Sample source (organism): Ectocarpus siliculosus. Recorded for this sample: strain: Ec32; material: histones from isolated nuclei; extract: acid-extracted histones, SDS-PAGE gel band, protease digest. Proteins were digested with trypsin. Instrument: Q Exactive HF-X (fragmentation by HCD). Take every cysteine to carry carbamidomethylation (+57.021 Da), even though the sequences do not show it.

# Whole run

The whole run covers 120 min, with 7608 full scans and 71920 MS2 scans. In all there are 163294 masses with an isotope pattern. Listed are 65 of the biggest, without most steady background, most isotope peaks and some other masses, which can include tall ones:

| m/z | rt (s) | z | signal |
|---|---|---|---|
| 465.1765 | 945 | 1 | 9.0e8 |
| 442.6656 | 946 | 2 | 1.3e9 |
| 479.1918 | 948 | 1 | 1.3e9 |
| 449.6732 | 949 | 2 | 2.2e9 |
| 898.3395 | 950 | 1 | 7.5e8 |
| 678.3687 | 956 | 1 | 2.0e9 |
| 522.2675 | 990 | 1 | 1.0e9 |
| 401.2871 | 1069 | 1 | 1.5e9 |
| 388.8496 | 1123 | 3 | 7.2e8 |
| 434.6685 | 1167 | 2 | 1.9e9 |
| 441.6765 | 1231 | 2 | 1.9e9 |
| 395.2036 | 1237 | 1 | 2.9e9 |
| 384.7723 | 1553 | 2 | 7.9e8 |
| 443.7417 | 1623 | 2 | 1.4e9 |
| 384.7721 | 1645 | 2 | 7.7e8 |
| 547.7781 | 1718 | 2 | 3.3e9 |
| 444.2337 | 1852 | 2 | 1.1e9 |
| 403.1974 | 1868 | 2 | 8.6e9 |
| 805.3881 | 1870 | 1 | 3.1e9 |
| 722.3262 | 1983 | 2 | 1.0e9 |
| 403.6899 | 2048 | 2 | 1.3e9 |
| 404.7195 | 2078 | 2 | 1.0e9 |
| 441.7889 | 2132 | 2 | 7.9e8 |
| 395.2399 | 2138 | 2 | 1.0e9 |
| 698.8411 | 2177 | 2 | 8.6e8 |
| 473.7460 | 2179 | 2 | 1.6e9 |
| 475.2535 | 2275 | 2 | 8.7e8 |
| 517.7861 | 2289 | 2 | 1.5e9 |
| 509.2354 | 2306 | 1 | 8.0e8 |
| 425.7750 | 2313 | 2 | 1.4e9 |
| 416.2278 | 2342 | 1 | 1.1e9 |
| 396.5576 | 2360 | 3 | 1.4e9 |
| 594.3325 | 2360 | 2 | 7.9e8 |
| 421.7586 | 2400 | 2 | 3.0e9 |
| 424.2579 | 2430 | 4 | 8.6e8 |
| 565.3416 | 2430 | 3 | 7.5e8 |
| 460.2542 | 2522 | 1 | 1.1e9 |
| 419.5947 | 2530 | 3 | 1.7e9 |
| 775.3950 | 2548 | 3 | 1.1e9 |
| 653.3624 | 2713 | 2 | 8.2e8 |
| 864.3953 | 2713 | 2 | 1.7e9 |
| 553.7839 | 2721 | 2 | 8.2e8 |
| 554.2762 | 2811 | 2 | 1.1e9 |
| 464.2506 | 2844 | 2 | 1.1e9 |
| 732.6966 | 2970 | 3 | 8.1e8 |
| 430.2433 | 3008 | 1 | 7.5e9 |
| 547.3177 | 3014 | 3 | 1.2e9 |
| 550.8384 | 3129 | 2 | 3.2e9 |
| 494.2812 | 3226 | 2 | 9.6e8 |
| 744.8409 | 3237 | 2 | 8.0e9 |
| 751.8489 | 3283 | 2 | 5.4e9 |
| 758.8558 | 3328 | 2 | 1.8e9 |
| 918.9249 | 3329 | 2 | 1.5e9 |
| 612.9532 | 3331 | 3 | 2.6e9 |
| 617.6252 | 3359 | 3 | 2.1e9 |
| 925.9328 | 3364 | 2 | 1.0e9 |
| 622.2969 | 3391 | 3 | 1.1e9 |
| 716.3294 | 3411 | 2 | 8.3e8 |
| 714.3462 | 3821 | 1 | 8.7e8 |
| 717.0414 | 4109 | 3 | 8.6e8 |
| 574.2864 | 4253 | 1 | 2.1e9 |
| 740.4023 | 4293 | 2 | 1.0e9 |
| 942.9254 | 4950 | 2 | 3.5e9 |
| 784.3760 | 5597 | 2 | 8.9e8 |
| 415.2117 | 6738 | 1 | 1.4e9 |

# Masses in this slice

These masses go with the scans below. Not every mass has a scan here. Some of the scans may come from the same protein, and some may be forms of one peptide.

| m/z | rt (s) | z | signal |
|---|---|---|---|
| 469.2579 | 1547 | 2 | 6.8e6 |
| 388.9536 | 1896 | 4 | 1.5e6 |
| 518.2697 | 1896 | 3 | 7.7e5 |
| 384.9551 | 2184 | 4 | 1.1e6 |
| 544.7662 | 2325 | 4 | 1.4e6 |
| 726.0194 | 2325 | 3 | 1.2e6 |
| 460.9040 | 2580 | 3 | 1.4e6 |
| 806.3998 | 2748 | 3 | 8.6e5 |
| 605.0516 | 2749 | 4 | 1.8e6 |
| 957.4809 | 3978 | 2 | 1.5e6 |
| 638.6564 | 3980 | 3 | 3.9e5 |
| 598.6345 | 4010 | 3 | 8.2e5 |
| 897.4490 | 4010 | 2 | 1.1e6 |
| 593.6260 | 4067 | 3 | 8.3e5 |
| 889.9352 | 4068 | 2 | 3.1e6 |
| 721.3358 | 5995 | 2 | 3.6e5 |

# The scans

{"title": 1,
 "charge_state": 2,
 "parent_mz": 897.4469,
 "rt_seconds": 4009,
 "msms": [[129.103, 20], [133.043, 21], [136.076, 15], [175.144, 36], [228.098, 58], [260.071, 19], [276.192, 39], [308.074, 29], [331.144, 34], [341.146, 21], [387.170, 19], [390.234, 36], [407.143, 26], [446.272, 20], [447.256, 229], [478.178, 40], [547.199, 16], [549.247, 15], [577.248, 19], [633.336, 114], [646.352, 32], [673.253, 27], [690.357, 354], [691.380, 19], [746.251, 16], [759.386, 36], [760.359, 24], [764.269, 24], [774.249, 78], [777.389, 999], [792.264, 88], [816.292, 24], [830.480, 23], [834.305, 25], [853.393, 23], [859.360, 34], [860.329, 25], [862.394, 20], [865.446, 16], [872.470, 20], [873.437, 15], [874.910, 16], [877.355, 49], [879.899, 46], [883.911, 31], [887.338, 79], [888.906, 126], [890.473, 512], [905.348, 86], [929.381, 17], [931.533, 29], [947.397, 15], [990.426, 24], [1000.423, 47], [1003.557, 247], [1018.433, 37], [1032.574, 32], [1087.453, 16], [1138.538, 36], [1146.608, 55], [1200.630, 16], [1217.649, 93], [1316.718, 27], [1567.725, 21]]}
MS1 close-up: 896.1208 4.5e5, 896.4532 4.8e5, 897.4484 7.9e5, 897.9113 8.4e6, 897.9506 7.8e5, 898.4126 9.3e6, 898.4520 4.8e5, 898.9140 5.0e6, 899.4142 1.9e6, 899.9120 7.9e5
Likeliest peptide: AVCM[Oxidation]VANTTAIAEALSR, probability 0.90
Peak identities: 446.272 is y4, 646.352 is y6, 830.480 is y8, 1032.574 is y10, 1146.608 is y11, 1217.649 is y12, 1316.718 is y13, 331.144 is b3, 478.178 is b4, 577.248 is b5, 1200.630 is y12-NH3, 947.397 is b9-NH3, 1018.433 is b10-NH3, 865.446 is prec-CH4SO(2+), 133.043 is imm(C(cam))

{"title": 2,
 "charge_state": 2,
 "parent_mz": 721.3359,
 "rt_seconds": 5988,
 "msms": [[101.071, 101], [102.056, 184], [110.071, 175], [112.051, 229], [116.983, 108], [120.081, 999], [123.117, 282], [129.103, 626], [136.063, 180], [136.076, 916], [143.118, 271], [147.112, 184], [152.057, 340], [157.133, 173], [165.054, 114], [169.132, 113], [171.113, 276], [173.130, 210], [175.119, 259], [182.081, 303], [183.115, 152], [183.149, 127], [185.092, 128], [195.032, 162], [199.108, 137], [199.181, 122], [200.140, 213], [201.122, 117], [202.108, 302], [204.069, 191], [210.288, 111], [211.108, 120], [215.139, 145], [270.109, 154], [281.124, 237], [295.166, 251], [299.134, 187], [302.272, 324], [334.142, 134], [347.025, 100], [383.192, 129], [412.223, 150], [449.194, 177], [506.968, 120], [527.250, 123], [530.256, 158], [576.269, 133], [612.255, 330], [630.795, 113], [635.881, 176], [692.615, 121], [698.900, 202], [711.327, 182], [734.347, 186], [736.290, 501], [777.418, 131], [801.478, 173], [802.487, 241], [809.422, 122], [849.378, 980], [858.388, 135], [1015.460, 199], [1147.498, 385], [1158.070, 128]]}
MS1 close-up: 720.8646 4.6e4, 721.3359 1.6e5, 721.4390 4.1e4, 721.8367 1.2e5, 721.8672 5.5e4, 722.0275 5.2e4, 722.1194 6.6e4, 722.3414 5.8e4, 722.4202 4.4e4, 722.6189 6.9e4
Likeliest peptide: no confident match

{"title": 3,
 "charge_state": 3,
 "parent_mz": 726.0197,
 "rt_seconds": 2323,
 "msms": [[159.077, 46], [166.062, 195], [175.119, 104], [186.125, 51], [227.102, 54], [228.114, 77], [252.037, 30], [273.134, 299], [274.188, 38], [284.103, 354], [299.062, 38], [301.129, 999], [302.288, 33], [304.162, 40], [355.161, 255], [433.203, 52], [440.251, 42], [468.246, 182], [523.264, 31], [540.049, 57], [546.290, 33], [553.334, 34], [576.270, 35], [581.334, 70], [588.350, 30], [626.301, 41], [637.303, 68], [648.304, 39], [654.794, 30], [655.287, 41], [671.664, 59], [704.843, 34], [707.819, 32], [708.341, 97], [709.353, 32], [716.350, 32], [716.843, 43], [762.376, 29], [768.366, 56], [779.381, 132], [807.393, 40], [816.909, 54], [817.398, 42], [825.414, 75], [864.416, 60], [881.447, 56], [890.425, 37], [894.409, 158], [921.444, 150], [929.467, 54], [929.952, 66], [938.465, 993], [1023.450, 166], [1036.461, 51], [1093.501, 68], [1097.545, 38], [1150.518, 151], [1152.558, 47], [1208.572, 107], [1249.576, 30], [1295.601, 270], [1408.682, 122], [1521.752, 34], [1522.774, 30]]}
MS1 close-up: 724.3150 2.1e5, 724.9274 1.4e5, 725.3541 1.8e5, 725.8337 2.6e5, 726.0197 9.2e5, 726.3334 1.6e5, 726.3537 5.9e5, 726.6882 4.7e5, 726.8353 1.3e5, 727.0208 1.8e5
Likeliest peptide: YHPEQIISGKEDAANNYAR, probability 0.99
Peak identities: 175.119 is y1, 523.264 is y4, 637.303 is y5, 708.341 is y6, 779.381 is y7, 894.409 is y8, 1023.450 is y9, 576.270 is y10(2+), 1208.572 is y11, 1295.601 is y12, 648.304 is y12(2+), 1408.682 is y13, 704.843 is y13(2+), 1521.752 is y14, 825.414 is y15(2+), 938.465 is y17(2+), 671.664 is y18(3+), 301.129 is b2, 655.287 is b5, 768.366 is b6, 881.447 is b7, 816.909 is y15-NH3(2+), 929.467 is y17-H2O(2+), 929.952 is y17-NH3(2+), 864.416 is b7-NH3, 273.134 is a2, 186.125 is int GK, 227.102 is int PE, 355.161 is int PEQ, 468.246 is int PEQI, 581.334 is int PEQII

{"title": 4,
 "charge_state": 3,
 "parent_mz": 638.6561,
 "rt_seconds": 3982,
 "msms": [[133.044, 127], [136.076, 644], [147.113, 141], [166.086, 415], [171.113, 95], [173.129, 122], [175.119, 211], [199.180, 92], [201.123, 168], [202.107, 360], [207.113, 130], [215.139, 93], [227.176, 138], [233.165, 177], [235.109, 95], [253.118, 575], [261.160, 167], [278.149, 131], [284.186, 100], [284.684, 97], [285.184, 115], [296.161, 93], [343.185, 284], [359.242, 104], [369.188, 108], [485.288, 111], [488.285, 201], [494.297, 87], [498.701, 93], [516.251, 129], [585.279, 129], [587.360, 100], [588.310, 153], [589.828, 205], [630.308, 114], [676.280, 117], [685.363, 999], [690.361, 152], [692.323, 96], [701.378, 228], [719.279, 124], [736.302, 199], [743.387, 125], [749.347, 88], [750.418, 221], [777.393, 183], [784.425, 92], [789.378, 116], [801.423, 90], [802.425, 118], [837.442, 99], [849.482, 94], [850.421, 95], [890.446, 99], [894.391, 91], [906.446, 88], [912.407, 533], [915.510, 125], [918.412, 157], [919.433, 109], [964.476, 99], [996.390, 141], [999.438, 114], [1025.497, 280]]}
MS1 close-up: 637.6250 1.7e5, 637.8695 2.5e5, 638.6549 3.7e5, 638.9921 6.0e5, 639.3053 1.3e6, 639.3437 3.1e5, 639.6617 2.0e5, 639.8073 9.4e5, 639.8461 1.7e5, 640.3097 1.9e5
Likeliest peptide: CGINYQPPTVVPGGDLAR, probability 0.90
Peak identities: 175.119 is y1, 359.242 is y3, 588.310 is y6, 685.363 is y7, 343.185 is y7(2+), 784.425 is y8, 589.828 is y12(2+), 736.302 is b6, 719.279 is b6-NH3, 912.407 is b8-H2O, 133.044 is a1, 278.149 is int PPT-H2O, 296.161 is int PPT, 494.297 is int PPTVV, 136.076 is imm(Y)

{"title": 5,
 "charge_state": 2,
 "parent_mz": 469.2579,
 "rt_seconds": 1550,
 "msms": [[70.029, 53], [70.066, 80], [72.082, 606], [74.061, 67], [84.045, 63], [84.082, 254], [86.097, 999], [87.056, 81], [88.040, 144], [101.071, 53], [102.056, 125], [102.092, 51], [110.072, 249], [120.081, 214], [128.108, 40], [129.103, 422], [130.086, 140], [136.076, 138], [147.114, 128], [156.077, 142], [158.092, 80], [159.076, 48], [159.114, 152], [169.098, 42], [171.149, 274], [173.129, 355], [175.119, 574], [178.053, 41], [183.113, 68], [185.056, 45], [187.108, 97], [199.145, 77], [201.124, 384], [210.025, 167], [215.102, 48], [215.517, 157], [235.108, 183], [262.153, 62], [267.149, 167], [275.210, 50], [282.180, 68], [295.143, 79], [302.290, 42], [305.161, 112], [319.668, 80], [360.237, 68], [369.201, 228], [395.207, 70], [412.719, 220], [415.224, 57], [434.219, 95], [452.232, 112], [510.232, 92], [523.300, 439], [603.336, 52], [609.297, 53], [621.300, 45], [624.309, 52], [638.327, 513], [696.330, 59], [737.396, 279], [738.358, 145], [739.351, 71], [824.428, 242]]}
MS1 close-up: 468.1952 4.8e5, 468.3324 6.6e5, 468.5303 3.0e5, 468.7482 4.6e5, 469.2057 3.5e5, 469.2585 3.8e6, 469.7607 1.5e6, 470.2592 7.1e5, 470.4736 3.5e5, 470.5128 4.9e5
Likeliest peptide: LSVDYGRK, probability 0.95
Peak identities: 147.114 is y1, 360.237 is y3, 523.300 is y4, 262.153 is y4(2+), 638.327 is y5, 319.668 is y5(2+), 737.396 is y6, 369.201 is y6(2+), 824.428 is y7, 412.719 is y7(2+), 201.124 is b2, 415.224 is b4, 129.103 is y1-H2O, 130.086 is y1-NH3, 621.300 is y5-NH3, 183.113 is b2-H2O, 282.180 is b3-H2O, 173.129 is a2, 159.114 is int SV-CO, 169.098 is int SV-H2O, 187.108 is int SV, 215.102 is int VD, 72.082 is imm(V), 84.082 is imm(K-NH3), 86.097 is imm(L/I), 88.040 is imm(D), 136.076 is imm(Y)

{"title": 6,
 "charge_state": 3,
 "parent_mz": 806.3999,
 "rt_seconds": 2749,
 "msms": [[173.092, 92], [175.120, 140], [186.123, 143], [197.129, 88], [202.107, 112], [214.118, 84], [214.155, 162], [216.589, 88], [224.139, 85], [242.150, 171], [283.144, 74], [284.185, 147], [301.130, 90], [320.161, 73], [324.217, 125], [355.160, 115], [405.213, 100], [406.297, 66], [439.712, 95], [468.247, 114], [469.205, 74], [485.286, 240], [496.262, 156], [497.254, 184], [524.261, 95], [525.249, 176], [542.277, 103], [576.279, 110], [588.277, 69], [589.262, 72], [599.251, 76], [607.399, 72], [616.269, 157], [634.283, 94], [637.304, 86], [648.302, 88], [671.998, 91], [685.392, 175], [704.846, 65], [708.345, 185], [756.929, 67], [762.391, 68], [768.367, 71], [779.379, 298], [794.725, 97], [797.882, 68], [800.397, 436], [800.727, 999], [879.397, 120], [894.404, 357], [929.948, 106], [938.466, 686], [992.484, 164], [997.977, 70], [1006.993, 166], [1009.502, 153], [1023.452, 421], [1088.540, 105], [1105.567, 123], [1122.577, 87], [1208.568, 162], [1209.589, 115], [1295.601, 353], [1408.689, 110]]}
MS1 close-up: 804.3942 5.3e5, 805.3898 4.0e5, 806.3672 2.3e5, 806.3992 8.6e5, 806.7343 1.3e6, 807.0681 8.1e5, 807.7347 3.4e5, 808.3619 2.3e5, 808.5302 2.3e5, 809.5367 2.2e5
Against scan 3, the neutral mass is about 241.14 Da heavier. The peaks in common include scan 3's y9, y10(2+), y11, y12, y12(2+), y13, y13(2+) and y17(2+). Shifted by that mass: that scan's b2 to 542.277 (b4 here), b6 to 1009.502 (b8 here), b7 to 1122.577 (b9 here).
Likeliest peptide: QLYHPEQIISGKEDAANNYAR, probability 0.99
Peak identities: 175.120 is y1, 637.304 is y5, 708.345 is y6, 779.379 is y7, 894.404 is y8, 1023.452 is y9, 576.279 is y10(2+), 1208.568 is y11, 1295.601 is y12, 648.302 is y12(2+), 1408.689 is y13, 704.846 is y13(2+), 938.466 is y17(2+), 1006.993 is y18(2+), 1088.540 is y19(2+), 242.150 is b2, 405.213 is b3, 542.277 is b4, 320.161 is b5(2+), 768.367 is b6, 1009.502 is b8, 1122.577 is b9, 762.391 is b13(2+), 929.948 is y17-NH3(2+), 997.977 is y18-H2O(2+), 224.139 is b2-H2O, 524.261 is b4-H2O, 525.249 is b4-NH3, 879.397 is b7-NH3, 439.712 is b7-H2O(2+), 992.484 is b8-NH3, 496.262 is b8-H2O(2+), 1105.567 is b9-NH3, 214.155 is a2, 800.397 is prec-H2O(3+), 800.727 is prec-NH3(3+), 186.123 is int GK, 301.130 is int YH, 355.160 is int PEQ, 468.247 is int PEQI

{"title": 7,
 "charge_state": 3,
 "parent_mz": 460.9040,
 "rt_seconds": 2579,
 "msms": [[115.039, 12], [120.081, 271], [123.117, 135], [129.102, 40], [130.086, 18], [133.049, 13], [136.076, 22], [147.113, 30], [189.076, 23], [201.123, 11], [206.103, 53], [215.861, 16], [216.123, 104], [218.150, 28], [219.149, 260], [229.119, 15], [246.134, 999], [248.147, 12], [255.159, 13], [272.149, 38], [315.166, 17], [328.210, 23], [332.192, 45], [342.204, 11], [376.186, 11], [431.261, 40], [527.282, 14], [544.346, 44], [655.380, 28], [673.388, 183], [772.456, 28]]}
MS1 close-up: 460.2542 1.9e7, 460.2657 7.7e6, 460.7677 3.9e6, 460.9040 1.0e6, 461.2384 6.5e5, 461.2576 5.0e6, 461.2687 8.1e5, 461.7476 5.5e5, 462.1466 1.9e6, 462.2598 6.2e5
Likeliest peptide: IDHKFDLMYAK, probability 0.70
Peak identities: 147.113 is y1, 218.150 is y2, 229.119 is b2, 129.102 is y1-H2O, 130.086 is y1-NH3, 201.123 is a2, 120.081 is imm(F), 136.076 is imm(Y)

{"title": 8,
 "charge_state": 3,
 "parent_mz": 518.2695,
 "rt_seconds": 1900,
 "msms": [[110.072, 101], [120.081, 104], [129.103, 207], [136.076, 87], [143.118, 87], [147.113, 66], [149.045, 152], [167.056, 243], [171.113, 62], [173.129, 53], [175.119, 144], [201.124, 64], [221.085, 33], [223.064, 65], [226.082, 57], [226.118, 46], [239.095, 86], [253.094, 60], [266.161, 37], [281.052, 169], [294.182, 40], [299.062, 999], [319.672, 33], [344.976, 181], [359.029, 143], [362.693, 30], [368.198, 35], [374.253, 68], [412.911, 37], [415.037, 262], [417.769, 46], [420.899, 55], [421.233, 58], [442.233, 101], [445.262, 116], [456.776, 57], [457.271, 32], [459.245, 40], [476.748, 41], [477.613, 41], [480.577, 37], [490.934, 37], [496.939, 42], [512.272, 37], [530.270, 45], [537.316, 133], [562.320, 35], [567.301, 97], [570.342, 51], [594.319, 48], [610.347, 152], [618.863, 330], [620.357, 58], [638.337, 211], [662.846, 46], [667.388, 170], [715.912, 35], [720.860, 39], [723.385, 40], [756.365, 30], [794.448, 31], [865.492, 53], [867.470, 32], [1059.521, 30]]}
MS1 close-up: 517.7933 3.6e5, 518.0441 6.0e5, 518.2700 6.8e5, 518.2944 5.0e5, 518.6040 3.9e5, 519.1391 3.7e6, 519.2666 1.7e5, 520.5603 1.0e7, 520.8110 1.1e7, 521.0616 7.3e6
Likeliest peptide: IDHKFDLM[Oxidation]YAKR, probability 0.99
Peak identities: 175.119 is y1, 374.253 is y3, 537.316 is y4, 1059.521 is y8, 530.270 is y8(2+), 594.319 is y9(2+), 662.846 is y10(2+), 442.233 is y10(3+), 480.577 is y11(3+), 756.365 is b6, 620.357 is y5-CH4SO, 562.320 is y9-CH4SO(2+), 201.124 is a2, 496.939 is prec-CH4SO(3+), 512.272 is prec-H2O(3+), 110.072 is imm(H), 120.081 is imm(F), 136.076 is imm(Y)

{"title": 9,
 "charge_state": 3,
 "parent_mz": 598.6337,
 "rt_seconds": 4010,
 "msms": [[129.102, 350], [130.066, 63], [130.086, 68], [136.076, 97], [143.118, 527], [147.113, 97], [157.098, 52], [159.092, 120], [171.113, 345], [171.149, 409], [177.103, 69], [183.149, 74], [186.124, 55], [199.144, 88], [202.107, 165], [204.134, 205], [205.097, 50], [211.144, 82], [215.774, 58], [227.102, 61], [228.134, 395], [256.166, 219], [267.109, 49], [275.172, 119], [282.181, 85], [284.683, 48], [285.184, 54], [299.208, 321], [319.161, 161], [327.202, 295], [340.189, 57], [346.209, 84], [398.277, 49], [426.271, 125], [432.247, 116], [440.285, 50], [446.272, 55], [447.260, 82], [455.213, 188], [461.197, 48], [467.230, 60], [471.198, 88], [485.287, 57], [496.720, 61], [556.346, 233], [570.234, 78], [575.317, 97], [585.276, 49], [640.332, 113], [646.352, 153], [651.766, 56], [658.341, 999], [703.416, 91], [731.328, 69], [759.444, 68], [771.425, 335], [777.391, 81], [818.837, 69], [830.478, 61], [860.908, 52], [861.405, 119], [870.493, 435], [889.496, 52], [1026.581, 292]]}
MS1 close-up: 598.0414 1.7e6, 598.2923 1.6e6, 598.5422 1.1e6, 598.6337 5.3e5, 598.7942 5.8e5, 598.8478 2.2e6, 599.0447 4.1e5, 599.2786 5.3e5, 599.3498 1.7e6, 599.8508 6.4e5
The same neutral mass as scan 1, at another charge and at about the same time. The peaks in common include scan 1's y4, y6 and y8.
Likeliest peptide: AVCM[Oxidation]VANTTAIAEALSR, probability 0.90
Peak identities: 446.272 is y4, 575.317 is y5, 646.352 is y6, 759.444 is y7, 830.478 is y8, 171.113 is b2, 143.118 is a2
Probably co-isolated: VVGFEHPESHAM[Oxidation]YWFPLAAGK/4 at m/z 598.04, with 147.113 is y1, 199.144 is b2, 204.134 is y2, 256.166 is b3, 275.172 is y3, 346.209 is y4, 556.346 is y6, 703.416 is y7, 889.496 is y8

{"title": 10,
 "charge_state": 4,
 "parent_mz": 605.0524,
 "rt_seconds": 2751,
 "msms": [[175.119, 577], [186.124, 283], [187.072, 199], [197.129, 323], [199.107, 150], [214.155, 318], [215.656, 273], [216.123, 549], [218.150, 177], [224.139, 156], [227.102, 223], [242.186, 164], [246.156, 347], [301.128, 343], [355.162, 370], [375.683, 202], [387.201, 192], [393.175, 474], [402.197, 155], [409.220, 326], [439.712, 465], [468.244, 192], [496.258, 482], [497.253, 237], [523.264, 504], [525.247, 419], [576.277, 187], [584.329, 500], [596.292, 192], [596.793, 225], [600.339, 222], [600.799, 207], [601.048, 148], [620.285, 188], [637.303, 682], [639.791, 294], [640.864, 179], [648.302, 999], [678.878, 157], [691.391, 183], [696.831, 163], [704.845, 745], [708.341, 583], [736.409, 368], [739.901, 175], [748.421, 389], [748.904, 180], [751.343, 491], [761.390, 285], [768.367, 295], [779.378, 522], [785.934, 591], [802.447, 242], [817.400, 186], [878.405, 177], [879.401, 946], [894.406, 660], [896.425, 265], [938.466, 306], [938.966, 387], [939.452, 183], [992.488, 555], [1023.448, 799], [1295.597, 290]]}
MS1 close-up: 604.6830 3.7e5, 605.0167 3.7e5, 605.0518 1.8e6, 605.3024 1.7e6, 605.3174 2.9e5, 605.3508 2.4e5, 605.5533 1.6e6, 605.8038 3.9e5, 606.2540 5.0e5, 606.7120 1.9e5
The same neutral mass as scan 6, at another charge and at about the same time. The peaks in common include scan 6's y7, y8, y9, y10(2+), y12, y12(2+), y13(2+) and y17(2+).
Likeliest peptide: QLYHPEQIISGKEDAANNYAR, probability 0.99
Peak identities: 175.119 is y1, 246.156 is y2, 409.220 is y3, 523.264 is y4, 637.303 is y5, 708.341 is y6, 779.378 is y7, 894.406 is y8, 1023.448 is y9, 576.277 is y10(2+), 1295.597 is y12, 648.302 is y12(2+), 704.845 is y13(2+), 761.390 is y14(2+), 938.466 is y17(2+), 768.367 is b6, 896.425 is b7, 620.285 is y5-NH3, 639.791 is y12-NH3(2+), 224.139 is b2-H2O, 387.201 is b3-H2O, 525.247 is b4-NH3, 751.343 is b6-NH3, 375.683 is b6-H2O(2+), 879.401 is b7-NH3, 439.712 is b7-H2O(2+), 992.488 is b8-NH3, 496.258 is b8-H2O(2+), 938.966 is b17-H2O(2+), 939.452 is b17-NH3(2+), 214.155 is a2, 600.799 is prec-NH3(4+), 186.124 is int GK, 187.072 is int DA, 199.107 is int PE-CO, 227.102 is int PE, 301.128 is int YH, 355.162 is int PEQ, 402.197 is int SGKE, 468.244 is int PEQI, 601.048 is prec-NH3(4+) M+1

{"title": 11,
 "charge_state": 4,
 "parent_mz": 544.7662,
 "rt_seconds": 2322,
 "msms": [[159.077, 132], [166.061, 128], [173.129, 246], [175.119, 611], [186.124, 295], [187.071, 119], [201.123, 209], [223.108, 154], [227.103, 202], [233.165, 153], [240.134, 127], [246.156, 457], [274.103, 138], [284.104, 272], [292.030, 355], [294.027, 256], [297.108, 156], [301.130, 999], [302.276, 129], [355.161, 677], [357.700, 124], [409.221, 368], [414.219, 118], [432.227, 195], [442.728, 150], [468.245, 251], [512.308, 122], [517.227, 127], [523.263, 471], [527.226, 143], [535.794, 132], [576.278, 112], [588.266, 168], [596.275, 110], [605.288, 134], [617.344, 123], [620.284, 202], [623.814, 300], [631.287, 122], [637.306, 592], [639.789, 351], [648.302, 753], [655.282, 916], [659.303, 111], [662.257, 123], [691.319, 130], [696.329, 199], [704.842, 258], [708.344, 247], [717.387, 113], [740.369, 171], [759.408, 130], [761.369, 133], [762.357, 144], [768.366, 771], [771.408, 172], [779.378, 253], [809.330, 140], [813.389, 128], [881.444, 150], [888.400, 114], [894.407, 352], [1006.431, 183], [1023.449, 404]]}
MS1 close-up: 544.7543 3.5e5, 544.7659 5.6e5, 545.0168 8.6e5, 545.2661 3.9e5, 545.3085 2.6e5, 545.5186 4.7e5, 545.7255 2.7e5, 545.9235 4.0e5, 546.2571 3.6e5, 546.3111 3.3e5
Same neutral mass as scan 3, at another charge and at about the same time. Recurring here: that scan's y5, y6, y7, y8, y9, y10(2+), y12(2+) and y13(2+).
Likeliest peptide: YHPEQIISGKEDAANNYAR, probability 0.99
Peak identities: 175.119 is y1, 246.156 is y2, 409.221 is y3, 523.263 is y4, 637.306 is y5, 708.344 is y6, 779.378 is y7, 894.407 is y8, 1023.449 is y9, 576.278 is y10(2+), 648.302 is y12(2+), 704.842 is y13(2+), 301.130 is b2, 527.226 is b4, 655.282 is b5, 768.366 is b6, 881.444 is b7, 620.284 is y5-NH3, 691.319 is y6-NH3, 762.357 is y7-NH3, 1006.431 is y9-NH3, 596.275 is y11-NH3(2+), 639.789 is y12-NH3(2+), 696.329 is y13-NH3(2+), 432.227 is b7-H2O(2+), 761.369 is b14-H2O(2+), 740.369 is a6, 159.077 is int DA-CO, 173.129 is int IS-CO, 186.124 is int GK, 187.071 is int DA, 201.123 is int IS, 227.103 is int PE, 355.161 is int PEQ, 468.245 is int PEQI

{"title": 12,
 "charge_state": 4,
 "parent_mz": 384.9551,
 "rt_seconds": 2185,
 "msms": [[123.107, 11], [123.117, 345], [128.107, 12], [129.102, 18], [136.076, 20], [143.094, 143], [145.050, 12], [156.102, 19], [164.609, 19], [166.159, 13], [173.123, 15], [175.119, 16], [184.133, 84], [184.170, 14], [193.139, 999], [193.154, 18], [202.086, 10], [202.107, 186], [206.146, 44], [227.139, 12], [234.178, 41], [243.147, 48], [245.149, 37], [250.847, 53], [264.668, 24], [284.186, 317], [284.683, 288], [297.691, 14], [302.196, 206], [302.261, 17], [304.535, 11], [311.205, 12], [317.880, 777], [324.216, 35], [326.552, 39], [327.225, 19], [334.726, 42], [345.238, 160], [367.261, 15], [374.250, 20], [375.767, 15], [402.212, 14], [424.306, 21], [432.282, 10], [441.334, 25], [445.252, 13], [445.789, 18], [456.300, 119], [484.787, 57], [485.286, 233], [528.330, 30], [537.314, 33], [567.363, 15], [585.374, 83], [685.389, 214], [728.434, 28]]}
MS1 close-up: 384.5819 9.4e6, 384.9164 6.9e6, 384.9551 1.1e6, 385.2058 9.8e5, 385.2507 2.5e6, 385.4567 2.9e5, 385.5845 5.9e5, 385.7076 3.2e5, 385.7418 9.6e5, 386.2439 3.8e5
Compared with scan 8, the neutral mass is about 16.00 Da lighter. Recurring here: that scan's y1, y3 and y4.
Likeliest peptide: IDHKFDLMYAKR, probability 0.90
Peak identities: 175.119 is y1, 374.250 is y3, 537.314 is y4, 136.076 is imm(Y)

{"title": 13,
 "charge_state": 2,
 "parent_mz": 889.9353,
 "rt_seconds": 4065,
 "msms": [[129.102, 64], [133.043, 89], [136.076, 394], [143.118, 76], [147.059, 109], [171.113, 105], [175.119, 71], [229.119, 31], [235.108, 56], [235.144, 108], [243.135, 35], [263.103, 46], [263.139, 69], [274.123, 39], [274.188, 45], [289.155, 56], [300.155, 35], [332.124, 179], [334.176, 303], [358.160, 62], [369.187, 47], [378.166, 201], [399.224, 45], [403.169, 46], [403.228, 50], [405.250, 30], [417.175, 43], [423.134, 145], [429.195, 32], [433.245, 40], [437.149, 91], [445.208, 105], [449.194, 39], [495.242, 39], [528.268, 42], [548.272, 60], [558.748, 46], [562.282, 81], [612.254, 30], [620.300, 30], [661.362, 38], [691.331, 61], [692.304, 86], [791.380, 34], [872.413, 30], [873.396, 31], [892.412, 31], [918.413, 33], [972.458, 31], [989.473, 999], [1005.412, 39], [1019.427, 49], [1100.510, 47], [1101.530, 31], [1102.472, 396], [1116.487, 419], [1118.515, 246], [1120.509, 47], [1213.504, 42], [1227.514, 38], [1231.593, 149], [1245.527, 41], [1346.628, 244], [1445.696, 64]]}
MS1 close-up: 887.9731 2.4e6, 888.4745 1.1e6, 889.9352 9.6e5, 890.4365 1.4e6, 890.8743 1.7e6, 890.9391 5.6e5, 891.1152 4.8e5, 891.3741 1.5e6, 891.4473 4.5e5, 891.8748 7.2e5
Likeliest peptide: AVYVDLEPTVCD[Methyl]EVR, probability 0.95
Peak identities: 175.119 is y1, 274.188 is y2, 403.228 is y3, 692.304 is y5, 791.380 is y6, 892.412 is y7, 989.473 is y8, 495.242 is y8(2+), 1118.515 is y9, 1231.593 is y10, 1346.628 is y11, 1445.696 is y12, 171.113 is b2, 334.176 is b3, 433.245 is b4, 548.272 is b5, 661.362 is b6, 1100.510 is y9-H2O, 143.118 is a2, 405.250 is a4, 229.119 is int DL, 235.144 is int VY-CO, 243.135 is int LE, 263.139 is int VY, 358.160 is int DLE, 378.166 is int YVD, 133.043 is imm(C(cam)), 136.076 is imm(Y)

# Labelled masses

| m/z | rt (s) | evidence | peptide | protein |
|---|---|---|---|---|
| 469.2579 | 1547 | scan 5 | LSVDYGRK | TUA |
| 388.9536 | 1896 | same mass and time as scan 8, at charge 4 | IDHKFDLM[Oxidation]YAKR | TUA |
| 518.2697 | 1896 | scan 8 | IDHKFDLM[Oxidation]YAKR | TUA |
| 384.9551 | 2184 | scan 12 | IDHKFDLMYAKR | TUA |
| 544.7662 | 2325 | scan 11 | YHPEQIISGKEDAANNYAR | TUA |
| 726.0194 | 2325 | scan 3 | YHPEQIISGKEDAANNYAR | TUA |
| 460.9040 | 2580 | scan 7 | IDHKFDLMYAK (uncertain) | TUA, if the peptide is right |
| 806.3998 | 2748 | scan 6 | QLYHPEQIISGKEDAANNYAR | TUA |
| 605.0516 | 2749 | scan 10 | QLYHPEQIISGKEDAANNYAR | TUA |
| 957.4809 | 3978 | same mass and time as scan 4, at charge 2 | CGINYQPPTVVPGGDLAR | TUA |
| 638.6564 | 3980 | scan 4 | CGINYQPPTVVPGGDLAR | TUA |
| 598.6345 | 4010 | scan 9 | AVCM[Oxidation]VANTTAIAEALSR | TUA |
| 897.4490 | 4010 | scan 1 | AVCM[Oxidation]VANTTAIAEALSR | TUA |
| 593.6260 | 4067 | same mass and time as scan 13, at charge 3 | AVYVDLEPTVCD[Methyl]EVR | TUA |
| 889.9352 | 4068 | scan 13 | AVYVDLEPTVCD[Methyl]EVR | TUA |
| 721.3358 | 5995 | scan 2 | no label | - |

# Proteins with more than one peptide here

- Scans 1, 3, 4, 5, 6, 8, 9, 10, 11, 12 and 13: 7 peptides of Tubulin alpha chain (TUA, D8LPR8). These scans cover residues 65-79, 85-105, 157-164, 353-370 and 374-402 of its 453 residues. Scan 7 may belong here too.